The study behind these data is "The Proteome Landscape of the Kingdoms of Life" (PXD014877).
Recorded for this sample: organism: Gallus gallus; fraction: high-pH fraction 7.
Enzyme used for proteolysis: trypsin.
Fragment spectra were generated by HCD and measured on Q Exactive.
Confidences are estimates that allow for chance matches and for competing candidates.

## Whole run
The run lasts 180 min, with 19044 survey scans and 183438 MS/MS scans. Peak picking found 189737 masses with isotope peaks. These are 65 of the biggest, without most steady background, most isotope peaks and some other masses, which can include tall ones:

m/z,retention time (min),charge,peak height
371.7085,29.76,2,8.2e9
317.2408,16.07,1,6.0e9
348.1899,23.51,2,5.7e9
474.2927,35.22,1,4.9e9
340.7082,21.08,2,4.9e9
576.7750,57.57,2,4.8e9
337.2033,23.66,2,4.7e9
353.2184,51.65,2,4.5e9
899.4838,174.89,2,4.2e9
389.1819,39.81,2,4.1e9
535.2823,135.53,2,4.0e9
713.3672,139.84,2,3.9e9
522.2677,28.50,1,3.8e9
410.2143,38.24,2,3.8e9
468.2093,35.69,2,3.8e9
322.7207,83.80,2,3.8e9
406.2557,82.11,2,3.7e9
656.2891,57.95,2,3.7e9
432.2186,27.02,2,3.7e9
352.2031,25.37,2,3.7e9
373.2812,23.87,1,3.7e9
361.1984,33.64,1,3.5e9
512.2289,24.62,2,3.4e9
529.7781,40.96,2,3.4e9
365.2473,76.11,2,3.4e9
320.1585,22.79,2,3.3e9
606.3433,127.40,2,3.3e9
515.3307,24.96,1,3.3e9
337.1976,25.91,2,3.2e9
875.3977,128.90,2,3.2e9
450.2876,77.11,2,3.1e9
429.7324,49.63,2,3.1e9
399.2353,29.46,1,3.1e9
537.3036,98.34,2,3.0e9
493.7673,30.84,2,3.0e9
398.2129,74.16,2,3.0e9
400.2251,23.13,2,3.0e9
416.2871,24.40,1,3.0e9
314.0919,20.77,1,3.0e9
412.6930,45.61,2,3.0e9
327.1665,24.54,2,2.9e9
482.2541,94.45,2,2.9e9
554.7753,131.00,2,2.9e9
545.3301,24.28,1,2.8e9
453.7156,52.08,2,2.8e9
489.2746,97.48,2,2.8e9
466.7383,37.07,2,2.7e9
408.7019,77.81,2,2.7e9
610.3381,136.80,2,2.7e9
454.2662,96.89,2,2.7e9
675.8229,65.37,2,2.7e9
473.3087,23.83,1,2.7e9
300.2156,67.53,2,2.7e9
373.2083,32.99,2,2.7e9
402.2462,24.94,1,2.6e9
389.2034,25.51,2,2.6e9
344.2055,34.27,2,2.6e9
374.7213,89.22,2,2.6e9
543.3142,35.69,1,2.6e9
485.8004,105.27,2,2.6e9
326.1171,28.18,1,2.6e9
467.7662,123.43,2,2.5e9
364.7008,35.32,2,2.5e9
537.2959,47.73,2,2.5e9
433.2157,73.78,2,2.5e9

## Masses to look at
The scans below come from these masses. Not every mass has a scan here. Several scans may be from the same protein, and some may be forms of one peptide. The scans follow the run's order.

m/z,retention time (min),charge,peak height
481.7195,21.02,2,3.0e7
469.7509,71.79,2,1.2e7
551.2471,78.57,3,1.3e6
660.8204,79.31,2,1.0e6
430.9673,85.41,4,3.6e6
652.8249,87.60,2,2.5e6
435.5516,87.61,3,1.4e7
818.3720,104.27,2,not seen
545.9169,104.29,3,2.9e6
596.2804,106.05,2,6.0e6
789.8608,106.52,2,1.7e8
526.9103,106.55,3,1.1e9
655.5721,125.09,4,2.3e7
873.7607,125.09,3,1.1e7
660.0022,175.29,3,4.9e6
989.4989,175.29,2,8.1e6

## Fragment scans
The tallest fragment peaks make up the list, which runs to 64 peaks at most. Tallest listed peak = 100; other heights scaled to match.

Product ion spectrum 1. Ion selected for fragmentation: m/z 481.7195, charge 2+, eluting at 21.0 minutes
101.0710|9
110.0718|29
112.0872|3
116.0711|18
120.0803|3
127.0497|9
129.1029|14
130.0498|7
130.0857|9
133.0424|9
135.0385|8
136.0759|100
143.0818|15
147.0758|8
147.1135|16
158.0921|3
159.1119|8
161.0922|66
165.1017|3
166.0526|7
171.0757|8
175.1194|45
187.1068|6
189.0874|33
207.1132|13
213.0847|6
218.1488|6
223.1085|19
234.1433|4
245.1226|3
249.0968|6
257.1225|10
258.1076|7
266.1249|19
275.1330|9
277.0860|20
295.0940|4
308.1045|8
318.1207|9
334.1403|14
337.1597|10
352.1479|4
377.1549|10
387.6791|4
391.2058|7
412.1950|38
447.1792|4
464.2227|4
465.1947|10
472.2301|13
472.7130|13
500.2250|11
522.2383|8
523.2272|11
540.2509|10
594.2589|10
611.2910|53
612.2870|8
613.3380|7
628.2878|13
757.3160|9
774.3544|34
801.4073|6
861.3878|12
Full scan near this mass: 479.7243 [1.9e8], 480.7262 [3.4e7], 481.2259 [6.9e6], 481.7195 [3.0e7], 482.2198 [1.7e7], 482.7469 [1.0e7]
Peak annotations: 136.0759 Y immonium, 161.0922 a2, 611.2910 y5, 412.1950 y3, 774.3544 y6, 189.0874 b2, 110.0718 H immonium, 266.1249 internal-QH, 334.1403 b3-H2O, 472.7130 p-H2O²⁺, 861.3878 y7, 523.2272 y4-NH3, 500.2250 internal-YAQH, 540.2509 y4, 257.1225 y2-H2O, 594.2589 y5-NH3, 337.1597 internal-AQH, 275.1330 y2, 757.3160 y6-NH3, 101.0710 Q immonium, 147.0758 y1, 171.0757 b2-H2O, 522.2383 y4-H2O, 258.1076 y2-NH3, 130.0498 y1-NH3, 387.6791 y6²⁺, 352.1479 b3
Possible peptides:
- TSYAQHQQ 0.99
Protein: Small ribosomal subunit protein eS1 (RPS3A, A0A8V0XXX0)

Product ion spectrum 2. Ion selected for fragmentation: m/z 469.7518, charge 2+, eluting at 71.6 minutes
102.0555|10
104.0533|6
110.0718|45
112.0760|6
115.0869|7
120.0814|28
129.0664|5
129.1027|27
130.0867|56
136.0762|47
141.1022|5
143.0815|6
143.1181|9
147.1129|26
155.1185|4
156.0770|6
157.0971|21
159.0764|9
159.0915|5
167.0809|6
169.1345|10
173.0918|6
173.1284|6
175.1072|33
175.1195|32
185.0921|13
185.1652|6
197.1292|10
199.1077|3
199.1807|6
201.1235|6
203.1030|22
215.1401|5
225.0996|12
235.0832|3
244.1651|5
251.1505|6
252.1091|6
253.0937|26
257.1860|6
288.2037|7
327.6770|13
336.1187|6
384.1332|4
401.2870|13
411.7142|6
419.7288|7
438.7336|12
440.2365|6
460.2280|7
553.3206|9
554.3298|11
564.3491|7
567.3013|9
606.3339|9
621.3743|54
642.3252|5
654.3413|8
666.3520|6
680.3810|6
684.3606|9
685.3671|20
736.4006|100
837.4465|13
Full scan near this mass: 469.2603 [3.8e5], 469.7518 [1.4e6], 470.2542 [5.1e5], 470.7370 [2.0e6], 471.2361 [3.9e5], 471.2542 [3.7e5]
Peak annotations: 736.4006 y6, 621.3743 y5, 136.0762 Y immonium, 175.1072 a2, 175.1195 y1, 203.1030 b2, 837.4465 y7, 185.0921 b2-H2O, 401.2870 y3, 564.3491 y4, 288.2037 y2, 336.1187 internal-DGY
Possible peptides:
- TTDGYLLR 0.99
Protein: Small ribosomal subunit protein eS1 (RPS3A, A0A8V0XXX0)

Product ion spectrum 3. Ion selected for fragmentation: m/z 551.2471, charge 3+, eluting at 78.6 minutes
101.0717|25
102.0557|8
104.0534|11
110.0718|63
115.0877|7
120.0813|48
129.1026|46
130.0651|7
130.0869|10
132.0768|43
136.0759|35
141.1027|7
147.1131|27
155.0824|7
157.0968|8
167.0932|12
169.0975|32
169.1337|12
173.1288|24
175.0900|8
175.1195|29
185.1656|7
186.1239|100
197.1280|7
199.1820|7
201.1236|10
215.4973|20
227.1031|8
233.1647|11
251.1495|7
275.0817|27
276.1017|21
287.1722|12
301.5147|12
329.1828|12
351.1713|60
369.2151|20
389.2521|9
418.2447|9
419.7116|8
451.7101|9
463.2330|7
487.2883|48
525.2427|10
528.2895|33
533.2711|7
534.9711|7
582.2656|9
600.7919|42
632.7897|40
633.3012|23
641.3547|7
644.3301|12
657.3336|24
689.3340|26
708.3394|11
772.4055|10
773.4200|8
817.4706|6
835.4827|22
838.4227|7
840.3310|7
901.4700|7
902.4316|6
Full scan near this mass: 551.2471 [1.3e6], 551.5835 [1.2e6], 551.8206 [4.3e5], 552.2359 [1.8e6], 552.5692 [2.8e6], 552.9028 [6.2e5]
Peak annotations: 186.1239 y3-H2O²⁺, 110.0718 H immonium, 120.0813 F immonium, 600.7919 y10-CH4SO²⁺, 632.7897 y10²⁺, 175.1195 y1, 275.0817 b2, 689.3340 y11²⁺, 657.3336 y11-CH4SO²⁺, 633.3012 y5-H2O, 329.1828 internal-LTN, 104.0534 M immonium, 708.3394 y6, 525.2427 y8²⁺, 582.2656 y9²⁺, 451.7101 y7²⁺, 389.2521 y3, 419.7116 y7-CH4SO²⁺, 838.4227 y7-CH4SO, 902.4316 y7
Possible peptides:
- NC(+57.02)LTNFH(+57.02)GM(+15.99)DLTR 0.70
Protein: Small ribosomal subunit protein eS1 (RPS3A, A0A8V0XXX0), if the peptide is right

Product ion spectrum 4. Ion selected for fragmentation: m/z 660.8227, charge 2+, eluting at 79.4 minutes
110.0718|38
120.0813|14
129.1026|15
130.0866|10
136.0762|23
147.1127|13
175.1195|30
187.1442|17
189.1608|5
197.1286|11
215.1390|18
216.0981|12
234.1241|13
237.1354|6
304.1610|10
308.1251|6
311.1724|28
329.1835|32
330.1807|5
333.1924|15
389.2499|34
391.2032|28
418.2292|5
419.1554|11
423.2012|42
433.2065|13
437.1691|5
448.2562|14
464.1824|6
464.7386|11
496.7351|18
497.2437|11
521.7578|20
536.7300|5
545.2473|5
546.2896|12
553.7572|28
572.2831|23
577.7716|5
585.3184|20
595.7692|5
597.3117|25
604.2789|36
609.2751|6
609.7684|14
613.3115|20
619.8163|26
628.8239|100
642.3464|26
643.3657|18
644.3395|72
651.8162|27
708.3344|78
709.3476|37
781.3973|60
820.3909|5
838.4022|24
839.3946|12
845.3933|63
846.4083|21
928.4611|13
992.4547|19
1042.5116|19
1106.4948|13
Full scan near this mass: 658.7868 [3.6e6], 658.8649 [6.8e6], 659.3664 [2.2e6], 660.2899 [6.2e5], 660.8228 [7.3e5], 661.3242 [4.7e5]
Peak annotations: 628.8239 p-CH4SO²⁺, 708.3344 y6, 644.3395 y6-CH4SO, 845.3933 y7, 781.3973 y7-CH4SO, 423.2012 y7²⁺, 110.0718 H immonium, 604.2789 y10²⁺, 389.2499 y3, 329.1835 b3, 175.1195 y1, 391.2032 y7-CH4SO²⁺, 553.7572 y9²⁺, 311.1724 b3-H2O, 651.8162 p-H2O²⁺, 572.2831 y10-CH4SO²⁺, 585.3184 a5, 521.7578 y9-CH4SO²⁺, 613.3115 b5, 992.4547 y8, 1042.5116 y9-CH4SO, 215.1390 b2, 496.7351 y8²⁺, 187.1442 a2, 120.0813 F immonium, 928.4611 y8-CH4SO, 1106.4948 y9, 216.0981 internal-TN, 197.1286 b2-H2O, 464.7386 y8-CH4SO²⁺, 545.2473 y9-NH3²⁺, 595.7692 y10-NH3²⁺
Possible peptides:
- LTNFHGM(+15.99)DLTR 0.99
Protein: Small ribosomal subunit protein eS1 (RPS3A, A0A8V0XXX0)

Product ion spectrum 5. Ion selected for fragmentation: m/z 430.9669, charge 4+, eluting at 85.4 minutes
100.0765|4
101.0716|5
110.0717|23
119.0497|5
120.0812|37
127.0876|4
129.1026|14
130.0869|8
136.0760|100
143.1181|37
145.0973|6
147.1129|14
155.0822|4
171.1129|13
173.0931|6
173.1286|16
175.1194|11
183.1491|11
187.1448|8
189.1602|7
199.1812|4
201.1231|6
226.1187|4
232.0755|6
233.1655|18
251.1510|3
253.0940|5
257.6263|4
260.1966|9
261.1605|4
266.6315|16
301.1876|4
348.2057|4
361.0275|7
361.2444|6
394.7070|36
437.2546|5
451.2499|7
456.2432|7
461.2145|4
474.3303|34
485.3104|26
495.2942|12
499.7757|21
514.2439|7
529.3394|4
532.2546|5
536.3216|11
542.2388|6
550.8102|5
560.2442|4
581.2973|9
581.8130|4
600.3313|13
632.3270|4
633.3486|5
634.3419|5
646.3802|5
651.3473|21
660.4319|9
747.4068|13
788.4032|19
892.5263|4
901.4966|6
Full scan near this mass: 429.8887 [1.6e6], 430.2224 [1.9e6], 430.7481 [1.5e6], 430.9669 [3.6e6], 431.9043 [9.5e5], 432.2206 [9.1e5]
Peak annotations: 136.0760 Y immonium, 394.7070 y6²⁺, 110.0717 H immonium, 651.3473 y5, 499.7757 y8²⁺, 788.4032 y6, 175.1194 y1, 536.3216 y4, 451.2499 y7²⁺, 542.2388 b5-H2O, 232.0755 b2, 901.4966 y7, 532.2546 a5, 101.0716 Q immonium, 437.2546 y3, 560.2442 b5, 348.2057 internal-PLH
Possible peptides:
- AC(+57.02)QSIYPLHDVYVR 0.99
Protein: Small ribosomal subunit protein eS1 (RPS3A, A0A8V0XXX0)

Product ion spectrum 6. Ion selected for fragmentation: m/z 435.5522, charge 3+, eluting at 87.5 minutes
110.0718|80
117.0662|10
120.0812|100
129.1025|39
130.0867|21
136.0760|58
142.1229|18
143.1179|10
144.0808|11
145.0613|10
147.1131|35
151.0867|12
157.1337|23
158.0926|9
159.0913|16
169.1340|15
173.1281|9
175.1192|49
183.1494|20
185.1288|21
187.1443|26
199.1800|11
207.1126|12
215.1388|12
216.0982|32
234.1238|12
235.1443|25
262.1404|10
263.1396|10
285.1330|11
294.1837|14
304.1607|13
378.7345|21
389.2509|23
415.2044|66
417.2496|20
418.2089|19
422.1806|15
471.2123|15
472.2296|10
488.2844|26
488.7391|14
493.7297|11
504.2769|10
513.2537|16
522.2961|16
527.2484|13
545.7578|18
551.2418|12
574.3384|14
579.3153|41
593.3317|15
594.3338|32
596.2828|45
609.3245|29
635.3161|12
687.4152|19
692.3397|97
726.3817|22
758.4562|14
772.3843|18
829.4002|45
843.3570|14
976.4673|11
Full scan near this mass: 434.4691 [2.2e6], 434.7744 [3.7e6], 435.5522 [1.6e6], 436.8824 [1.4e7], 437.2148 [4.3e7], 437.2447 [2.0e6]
Compared with scan 4, this peptide measures about 16.00 Da lighter. The peaks in common include that scan's b2, y1 and y3. Shifted by that mass, divided by the ion's charge: that scan's y6 to 692.3397, y7 to 829.4002, y7²⁺ to 415.2044, y8 to 976.4673, y8²⁺ to 488.7391.
Peak annotations: 120.0812 F immonium, 692.3397 y6, 110.0718 H immonium, 415.2044 y7²⁺, 175.1192 y1, 596.2828 y10²⁺, 829.4002 y7, 216.0982 internal-TN, 187.1443 a2, 389.2509 y3, 545.7578 y9²⁺, 488.7391 y8²⁺, 215.1388 b2, 635.3161 y5, 285.1330 internal-FH, 976.4673 y8, 504.2769 y4, 158.0926 y1-NH3
Possible peptides:
- LTNFHGMDLTR 0.99
Protein: Small ribosomal subunit protein eS1 (RPS3A, A0A8V0XXX0)

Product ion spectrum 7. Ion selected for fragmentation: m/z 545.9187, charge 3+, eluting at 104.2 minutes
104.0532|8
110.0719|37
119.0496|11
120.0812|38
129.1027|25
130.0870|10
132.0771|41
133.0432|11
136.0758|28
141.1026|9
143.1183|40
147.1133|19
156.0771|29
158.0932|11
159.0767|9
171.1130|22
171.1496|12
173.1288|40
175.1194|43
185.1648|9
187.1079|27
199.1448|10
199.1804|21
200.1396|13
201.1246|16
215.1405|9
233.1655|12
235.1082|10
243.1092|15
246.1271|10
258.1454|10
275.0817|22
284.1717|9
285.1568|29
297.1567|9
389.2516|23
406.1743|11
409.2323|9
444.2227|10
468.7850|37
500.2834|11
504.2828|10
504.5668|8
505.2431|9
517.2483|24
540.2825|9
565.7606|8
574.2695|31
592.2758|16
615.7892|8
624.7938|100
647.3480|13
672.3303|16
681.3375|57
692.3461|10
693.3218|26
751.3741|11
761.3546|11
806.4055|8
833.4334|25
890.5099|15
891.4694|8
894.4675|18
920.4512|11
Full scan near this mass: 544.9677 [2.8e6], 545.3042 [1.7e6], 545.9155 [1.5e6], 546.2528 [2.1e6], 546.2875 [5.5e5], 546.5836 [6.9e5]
Relative to scan 6, this peptide measures about 331.10 Da heavier. Shared peaks include that scan's y1, y3, y4 and y6.
Peak annotations: 624.7938 y10²⁺, 681.3375 y11²⁺, 175.1194 y1, 120.0812 F immonium, 110.0719 H immonium, 574.2695 y9²⁺, 517.2483 y8²⁺, 389.2516 y3, 275.0817 b2, 672.3303 y11-H2O²⁺, 158.0932 y1-NH3, 133.0432 C(cam) immonium, 761.3546 y12²⁺, 692.3461 y6, 504.2828 y4, 615.7892 y10-H2O²⁺, 104.0532 M immonium, 565.7606 y9-NH3²⁺
Possible peptides:
- NC(+57.02)LTNFH(+57.02)GMDLTR 0.65
Protein: Small ribosomal subunit protein eS1 (RPS3A, A0A8V0XXX0), if the peptide is right

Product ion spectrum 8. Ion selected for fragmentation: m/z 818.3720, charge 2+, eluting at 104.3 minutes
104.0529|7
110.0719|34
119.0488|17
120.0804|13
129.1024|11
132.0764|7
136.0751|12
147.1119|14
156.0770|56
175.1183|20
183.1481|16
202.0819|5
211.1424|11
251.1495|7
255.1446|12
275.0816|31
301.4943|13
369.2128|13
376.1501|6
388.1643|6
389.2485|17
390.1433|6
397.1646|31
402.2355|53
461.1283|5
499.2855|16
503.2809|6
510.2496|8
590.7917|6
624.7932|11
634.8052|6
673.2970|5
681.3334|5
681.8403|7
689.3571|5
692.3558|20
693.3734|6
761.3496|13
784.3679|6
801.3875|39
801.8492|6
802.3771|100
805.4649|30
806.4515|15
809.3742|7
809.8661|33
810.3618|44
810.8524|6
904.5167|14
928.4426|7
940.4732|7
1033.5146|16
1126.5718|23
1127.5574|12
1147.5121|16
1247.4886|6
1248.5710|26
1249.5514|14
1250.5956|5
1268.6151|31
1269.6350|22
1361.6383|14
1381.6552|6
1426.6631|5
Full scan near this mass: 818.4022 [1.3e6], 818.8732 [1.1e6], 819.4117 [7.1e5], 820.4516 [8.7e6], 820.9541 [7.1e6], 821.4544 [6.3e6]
Peak annotations: 810.3618 p-NH3²⁺+i, 110.0719 H immonium, 809.8661 p-NH3²⁺, 275.0816 b2, 1248.5710 y10, 175.1183 y1, 389.2485 y3, 1147.5121 y9, 1361.6383 y11, 120.0804 F immonium, 761.3496 y12²⁺, 624.7932 y10²⁺, 809.3742 p-H2O²⁺, 681.8403 y11²⁺+i, 104.0529 M immonium, 1247.4886 b10, 388.1643 b3, 681.3334 y11²⁺
Possible peptides:
- NC(+57.02)LTNFH(+57.02)GMDLTR 0.60
- NC(+57.02)LTNFHGM(+57.02)DLTR 0.05
- NC(+57.02)LTNFHGMD(+57.02)LTR 0.05
Protein: Small ribosomal subunit protein eS1 (RPS3A, A0A8V0XXX0), if the peptide is right

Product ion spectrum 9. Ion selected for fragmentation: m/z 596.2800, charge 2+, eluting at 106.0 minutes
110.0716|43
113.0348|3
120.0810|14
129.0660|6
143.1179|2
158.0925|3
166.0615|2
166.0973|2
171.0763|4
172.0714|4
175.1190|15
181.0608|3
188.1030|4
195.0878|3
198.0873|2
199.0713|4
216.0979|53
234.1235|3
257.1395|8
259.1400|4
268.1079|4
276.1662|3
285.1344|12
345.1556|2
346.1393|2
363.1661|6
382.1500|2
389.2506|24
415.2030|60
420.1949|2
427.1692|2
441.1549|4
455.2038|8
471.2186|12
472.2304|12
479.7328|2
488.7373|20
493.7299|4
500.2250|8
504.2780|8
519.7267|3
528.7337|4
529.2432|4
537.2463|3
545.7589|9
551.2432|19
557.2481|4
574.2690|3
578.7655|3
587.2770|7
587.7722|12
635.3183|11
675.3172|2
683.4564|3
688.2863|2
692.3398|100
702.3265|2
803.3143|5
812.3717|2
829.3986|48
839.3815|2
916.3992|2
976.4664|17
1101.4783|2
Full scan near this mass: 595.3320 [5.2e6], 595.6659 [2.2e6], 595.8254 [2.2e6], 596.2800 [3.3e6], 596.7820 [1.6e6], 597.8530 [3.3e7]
Against scan 6, this peptide measures about 113.09 Da lighter. Shared peaks include that scan's y4, y5, y6, y7, y7²⁺, y8, y8²⁺ and y9²⁺.
Peak annotations: 692.3398 y6, 415.2030 y7²⁺, 216.0979 b2, 829.3986 y7, 110.0716 H immonium, 389.2506 y3, 488.7373 y8²⁺, 976.4664 y8, 175.1190 y1, 120.0810 F immonium, 285.1344 internal-FH, 472.2304 a4, 587.7722 p-NH3²⁺, 635.3183 y5, 545.7589 y9²⁺, 500.2250 b4, 257.1395 internal-FH-CO, 504.2780 y4, 587.2770 p-H2O²⁺, 363.1661 b3, 803.3143 b7, 557.2481 b5, 188.1030 a2, 259.1400 y2-NH3, 441.1549 internal-HGMD, 199.0713 b2-NH3, 276.1662 y2, 158.0925 y1-NH3, 195.0878 internal-HG, 537.2463 y9-NH3²⁺, 198.0873 b2-H2O, 479.7328 y8-H2O²⁺, 675.3172 y6-NH3, 812.3717 y7-NH3, 916.3992 b8, 345.1556 b3-H2O, 346.1393 b3-NH3, 688.2863 b6
Possible peptides:
- TNFHGMDLTR 0.99
Protein: Small ribosomal subunit protein eS1 (RPS3A, A0A8V0XXX0)

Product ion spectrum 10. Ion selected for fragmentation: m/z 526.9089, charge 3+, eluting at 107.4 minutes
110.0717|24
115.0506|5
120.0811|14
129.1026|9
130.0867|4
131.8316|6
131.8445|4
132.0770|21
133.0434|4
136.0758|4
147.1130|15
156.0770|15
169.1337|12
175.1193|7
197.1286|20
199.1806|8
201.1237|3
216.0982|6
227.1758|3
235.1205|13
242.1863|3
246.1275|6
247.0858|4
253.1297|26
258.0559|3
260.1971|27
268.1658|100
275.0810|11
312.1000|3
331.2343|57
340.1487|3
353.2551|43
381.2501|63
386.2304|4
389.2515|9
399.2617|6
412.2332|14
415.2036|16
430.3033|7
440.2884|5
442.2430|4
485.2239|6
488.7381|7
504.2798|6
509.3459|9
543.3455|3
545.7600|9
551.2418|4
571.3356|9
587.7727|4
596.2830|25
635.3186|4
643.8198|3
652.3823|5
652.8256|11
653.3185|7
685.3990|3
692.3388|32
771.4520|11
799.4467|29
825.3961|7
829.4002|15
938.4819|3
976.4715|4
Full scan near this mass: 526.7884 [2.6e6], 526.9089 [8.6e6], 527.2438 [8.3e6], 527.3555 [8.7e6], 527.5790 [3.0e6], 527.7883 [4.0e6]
Compared with scan 6, the neutral mass is about 274.07 Da heavier. Recurring here: scan 6's y5, y6, y7, y7²⁺, y8, y8²⁺, y9²⁺ and y10²⁺.
Peak annotations: 692.3388 y6, 596.2830 y10²⁺, 110.0717 H immonium, 415.2036 y7²⁺, 829.4002 y7, 120.0811 F immonium, 652.8256 y11²⁺, 275.0810 b2, 545.7600 y9²⁺, 389.2515 y3, 488.7381 y8²⁺, 175.1193 y1, 504.2798 y4, 635.3186 y5, 133.0434 C(cam) immonium, 976.4715 y8, 587.7727 y10-NH3²⁺, 247.0858 a2, 643.8198 y11-H2O²⁺, 258.0559 b2-NH3
Possible peptides:
- NC(+57.02)LTNFHGMDLTR 0.99
Protein: Small ribosomal subunit protein eS1 (RPS3A, A0A8V0XXX0)

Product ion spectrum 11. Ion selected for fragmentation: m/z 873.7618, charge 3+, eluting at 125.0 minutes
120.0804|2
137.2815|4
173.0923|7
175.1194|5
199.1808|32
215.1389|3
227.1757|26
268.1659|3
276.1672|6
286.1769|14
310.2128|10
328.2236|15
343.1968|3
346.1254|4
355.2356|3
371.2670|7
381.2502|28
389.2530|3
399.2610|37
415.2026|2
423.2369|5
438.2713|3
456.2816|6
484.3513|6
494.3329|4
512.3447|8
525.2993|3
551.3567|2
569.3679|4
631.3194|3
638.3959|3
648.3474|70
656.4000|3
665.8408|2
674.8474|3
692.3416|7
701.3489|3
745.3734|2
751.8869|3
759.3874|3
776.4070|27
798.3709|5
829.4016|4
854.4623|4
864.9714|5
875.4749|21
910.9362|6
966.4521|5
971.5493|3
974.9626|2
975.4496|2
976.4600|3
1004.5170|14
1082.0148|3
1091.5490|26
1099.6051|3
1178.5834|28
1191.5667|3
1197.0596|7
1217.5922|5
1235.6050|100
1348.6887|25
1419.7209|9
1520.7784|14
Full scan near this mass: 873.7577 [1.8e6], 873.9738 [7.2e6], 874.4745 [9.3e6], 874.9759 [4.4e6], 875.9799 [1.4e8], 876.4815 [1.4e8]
Relative to scan 10, this peptide measures about 1040.56 Da heavier. Recurring here: scan 10's y1, y3, y6, y7, y7²⁺ and y8.
Peak annotations: 199.1808 a2, 227.1757 b2, 328.2236 b3, 310.2128 b3-H2O, 1197.0596 y20²⁺, 692.3416 y6, 910.9362 y15²⁺, 276.1672 y2, 175.1194 y1, 798.3709 y20³⁺, 966.4521 y16-NH3²⁺, 346.1254 internal-TED, 829.4016 y7, 1191.5667 y10, 389.2530 y3, 1082.0148 y18²⁺, 976.4600 y8, 415.2026 y7²⁺, 120.0804 F immonium, 974.9626 y16²⁺
Possible peptides:
- LITEDVQGK(+57.02)NC(+57.02)LTNFHGMDLTR 0.70
Protein: Small ribosomal subunit protein eS1 (RPS3A, A0A8V0XXX0), if the peptide is right

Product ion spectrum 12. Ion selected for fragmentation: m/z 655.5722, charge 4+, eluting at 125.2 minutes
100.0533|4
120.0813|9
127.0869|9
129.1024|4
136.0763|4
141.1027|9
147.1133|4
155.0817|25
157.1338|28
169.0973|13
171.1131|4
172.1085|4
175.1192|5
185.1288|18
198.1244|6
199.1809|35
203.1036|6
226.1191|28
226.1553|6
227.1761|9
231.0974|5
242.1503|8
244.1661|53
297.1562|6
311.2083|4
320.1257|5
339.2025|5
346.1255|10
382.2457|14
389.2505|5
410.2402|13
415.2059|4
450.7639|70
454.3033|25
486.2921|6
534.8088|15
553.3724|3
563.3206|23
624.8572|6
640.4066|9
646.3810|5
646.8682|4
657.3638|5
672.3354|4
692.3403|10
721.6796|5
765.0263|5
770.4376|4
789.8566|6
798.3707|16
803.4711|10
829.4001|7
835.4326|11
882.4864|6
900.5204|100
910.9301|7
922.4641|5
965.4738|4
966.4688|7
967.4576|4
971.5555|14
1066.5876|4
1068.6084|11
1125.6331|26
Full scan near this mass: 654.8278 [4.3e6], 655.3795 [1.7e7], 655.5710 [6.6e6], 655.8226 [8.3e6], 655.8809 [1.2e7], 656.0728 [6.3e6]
Peak annotations: 199.1809 a2, 798.3707 y20³⁺, 692.3403 y6, 120.0813 F immonium, 227.1761 b2, 910.9301 y15²⁺, 829.4001 y7, 789.8566 y13²⁺, 721.6796 y18³⁺, 389.2505 y3, 175.1192 y1, 415.2059 y7²⁺
Possible peptides:
- LITEDVQGK(+57.02)NC(+57.02)LTNFHGMDLTR 0.35
Protein: Small ribosomal subunit protein eS1 (RPS3A, A0A8V0XXX0), if the peptide is right

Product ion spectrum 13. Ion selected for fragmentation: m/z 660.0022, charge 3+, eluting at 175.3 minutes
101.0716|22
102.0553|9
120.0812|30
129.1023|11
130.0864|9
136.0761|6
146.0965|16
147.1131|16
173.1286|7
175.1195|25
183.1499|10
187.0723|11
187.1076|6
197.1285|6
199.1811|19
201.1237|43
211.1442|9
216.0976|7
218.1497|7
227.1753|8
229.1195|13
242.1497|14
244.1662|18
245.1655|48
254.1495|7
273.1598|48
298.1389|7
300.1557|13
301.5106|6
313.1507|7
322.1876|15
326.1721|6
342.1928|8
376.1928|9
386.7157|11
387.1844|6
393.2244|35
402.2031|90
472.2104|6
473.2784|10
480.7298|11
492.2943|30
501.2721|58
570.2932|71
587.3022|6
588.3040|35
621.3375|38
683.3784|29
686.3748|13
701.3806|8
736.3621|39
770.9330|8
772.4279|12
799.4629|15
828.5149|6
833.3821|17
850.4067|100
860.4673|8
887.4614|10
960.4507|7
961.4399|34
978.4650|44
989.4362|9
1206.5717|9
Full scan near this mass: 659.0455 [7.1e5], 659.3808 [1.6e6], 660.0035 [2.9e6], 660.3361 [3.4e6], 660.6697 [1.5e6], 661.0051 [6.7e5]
Peak annotations: 850.4067 y7, 402.2031 b3, 570.2932 b5-H2O, 501.2721 b4, 245.1655 a2, 273.1598 b2, 978.4650 y8, 201.1237 internal-SL, 736.3621 y6, 621.3375 y5, 588.3040 b5, 393.2244 y3, 961.4399 y8-NH3, 120.0812 F immonium, 492.2943 y4, 683.3784 b6-H2O, 175.1195 y1, 101.0716 Q immonium, 833.3821 y7-NH3, 322.1876 y2, 242.1497 internal-LQ, 229.1195 internal-EV, 300.1557 internal-LAD, 772.4279 b7, 187.0723 internal-AD, 480.7298 y8-H2O²⁺, 887.4614 b8, 473.2784 a4, 1206.5717 y10, 102.0553 E immonium, 701.3806 b6, 173.1286 internal-SL-CO, 960.4507 y8-H2O, 187.1076 internal-VS
Possible peptides:
- (+26.02)-VFEVSLADLQNDEVAFR 0.90
Protein: Small ribosomal subunit protein eS1 (RPS3A, A0A8V0XXX0)

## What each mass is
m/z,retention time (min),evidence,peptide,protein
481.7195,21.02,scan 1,TSYAQHQQ,RPS3A
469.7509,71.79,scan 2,TTDGYLLR,RPS3A
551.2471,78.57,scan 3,NC(+57.02)LTNFH(+57.02)GM(+15.99)DLTR (uncertain),"RPS3A, if the peptide is right"
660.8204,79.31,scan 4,LTNFHGM(+15.99)DLTR,RPS3A
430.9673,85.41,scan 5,AC(+57.02)QSIYPLHDVYVR,RPS3A
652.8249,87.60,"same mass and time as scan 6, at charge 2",LTNFHGMDLTR,RPS3A
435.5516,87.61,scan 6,LTNFHGMDLTR,RPS3A
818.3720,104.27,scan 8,NC(+57.02)LTNFH(+57.02)GMDLTR (uncertain),"RPS3A, if the peptide is right"
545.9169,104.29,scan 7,NC(+57.02)LTNFH(+57.02)GMDLTR (uncertain),"RPS3A, if the peptide is right"
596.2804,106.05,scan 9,TNFHGMDLTR,RPS3A
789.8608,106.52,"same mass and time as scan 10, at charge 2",NC(+57.02)LTNFHGMDLTR,RPS3A
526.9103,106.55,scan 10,NC(+57.02)LTNFHGMDLTR,RPS3A
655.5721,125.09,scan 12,LITEDVQGK(+57.02)NC(+57.02)LTNFHGMDLTR (only a guess),"RPS3A, if the peptide is right"
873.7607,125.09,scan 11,LITEDVQGK(+57.02)NC(+57.02)LTNFHGMDLTR (uncertain),"RPS3A, if the peptide is right"
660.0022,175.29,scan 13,(+26.02)-VFEVSLADLQNDEVAFR,RPS3A
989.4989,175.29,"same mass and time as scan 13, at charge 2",(+26.02)-VFEVSLADLQNDEVAFR,RPS3A

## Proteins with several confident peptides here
- Scans 1, 2, 4, 5, 6, 9, 10 and 13: 7 peptides of Small ribosomal subunit protein eS1 (RPS3A, A0A8V0XXX0). These scans cover residues 66-82, 95-107, 129-136, 153-160 and 200-213 of its 294 residues. Scans 3, 7, 8, 11 and 12 may belong here too.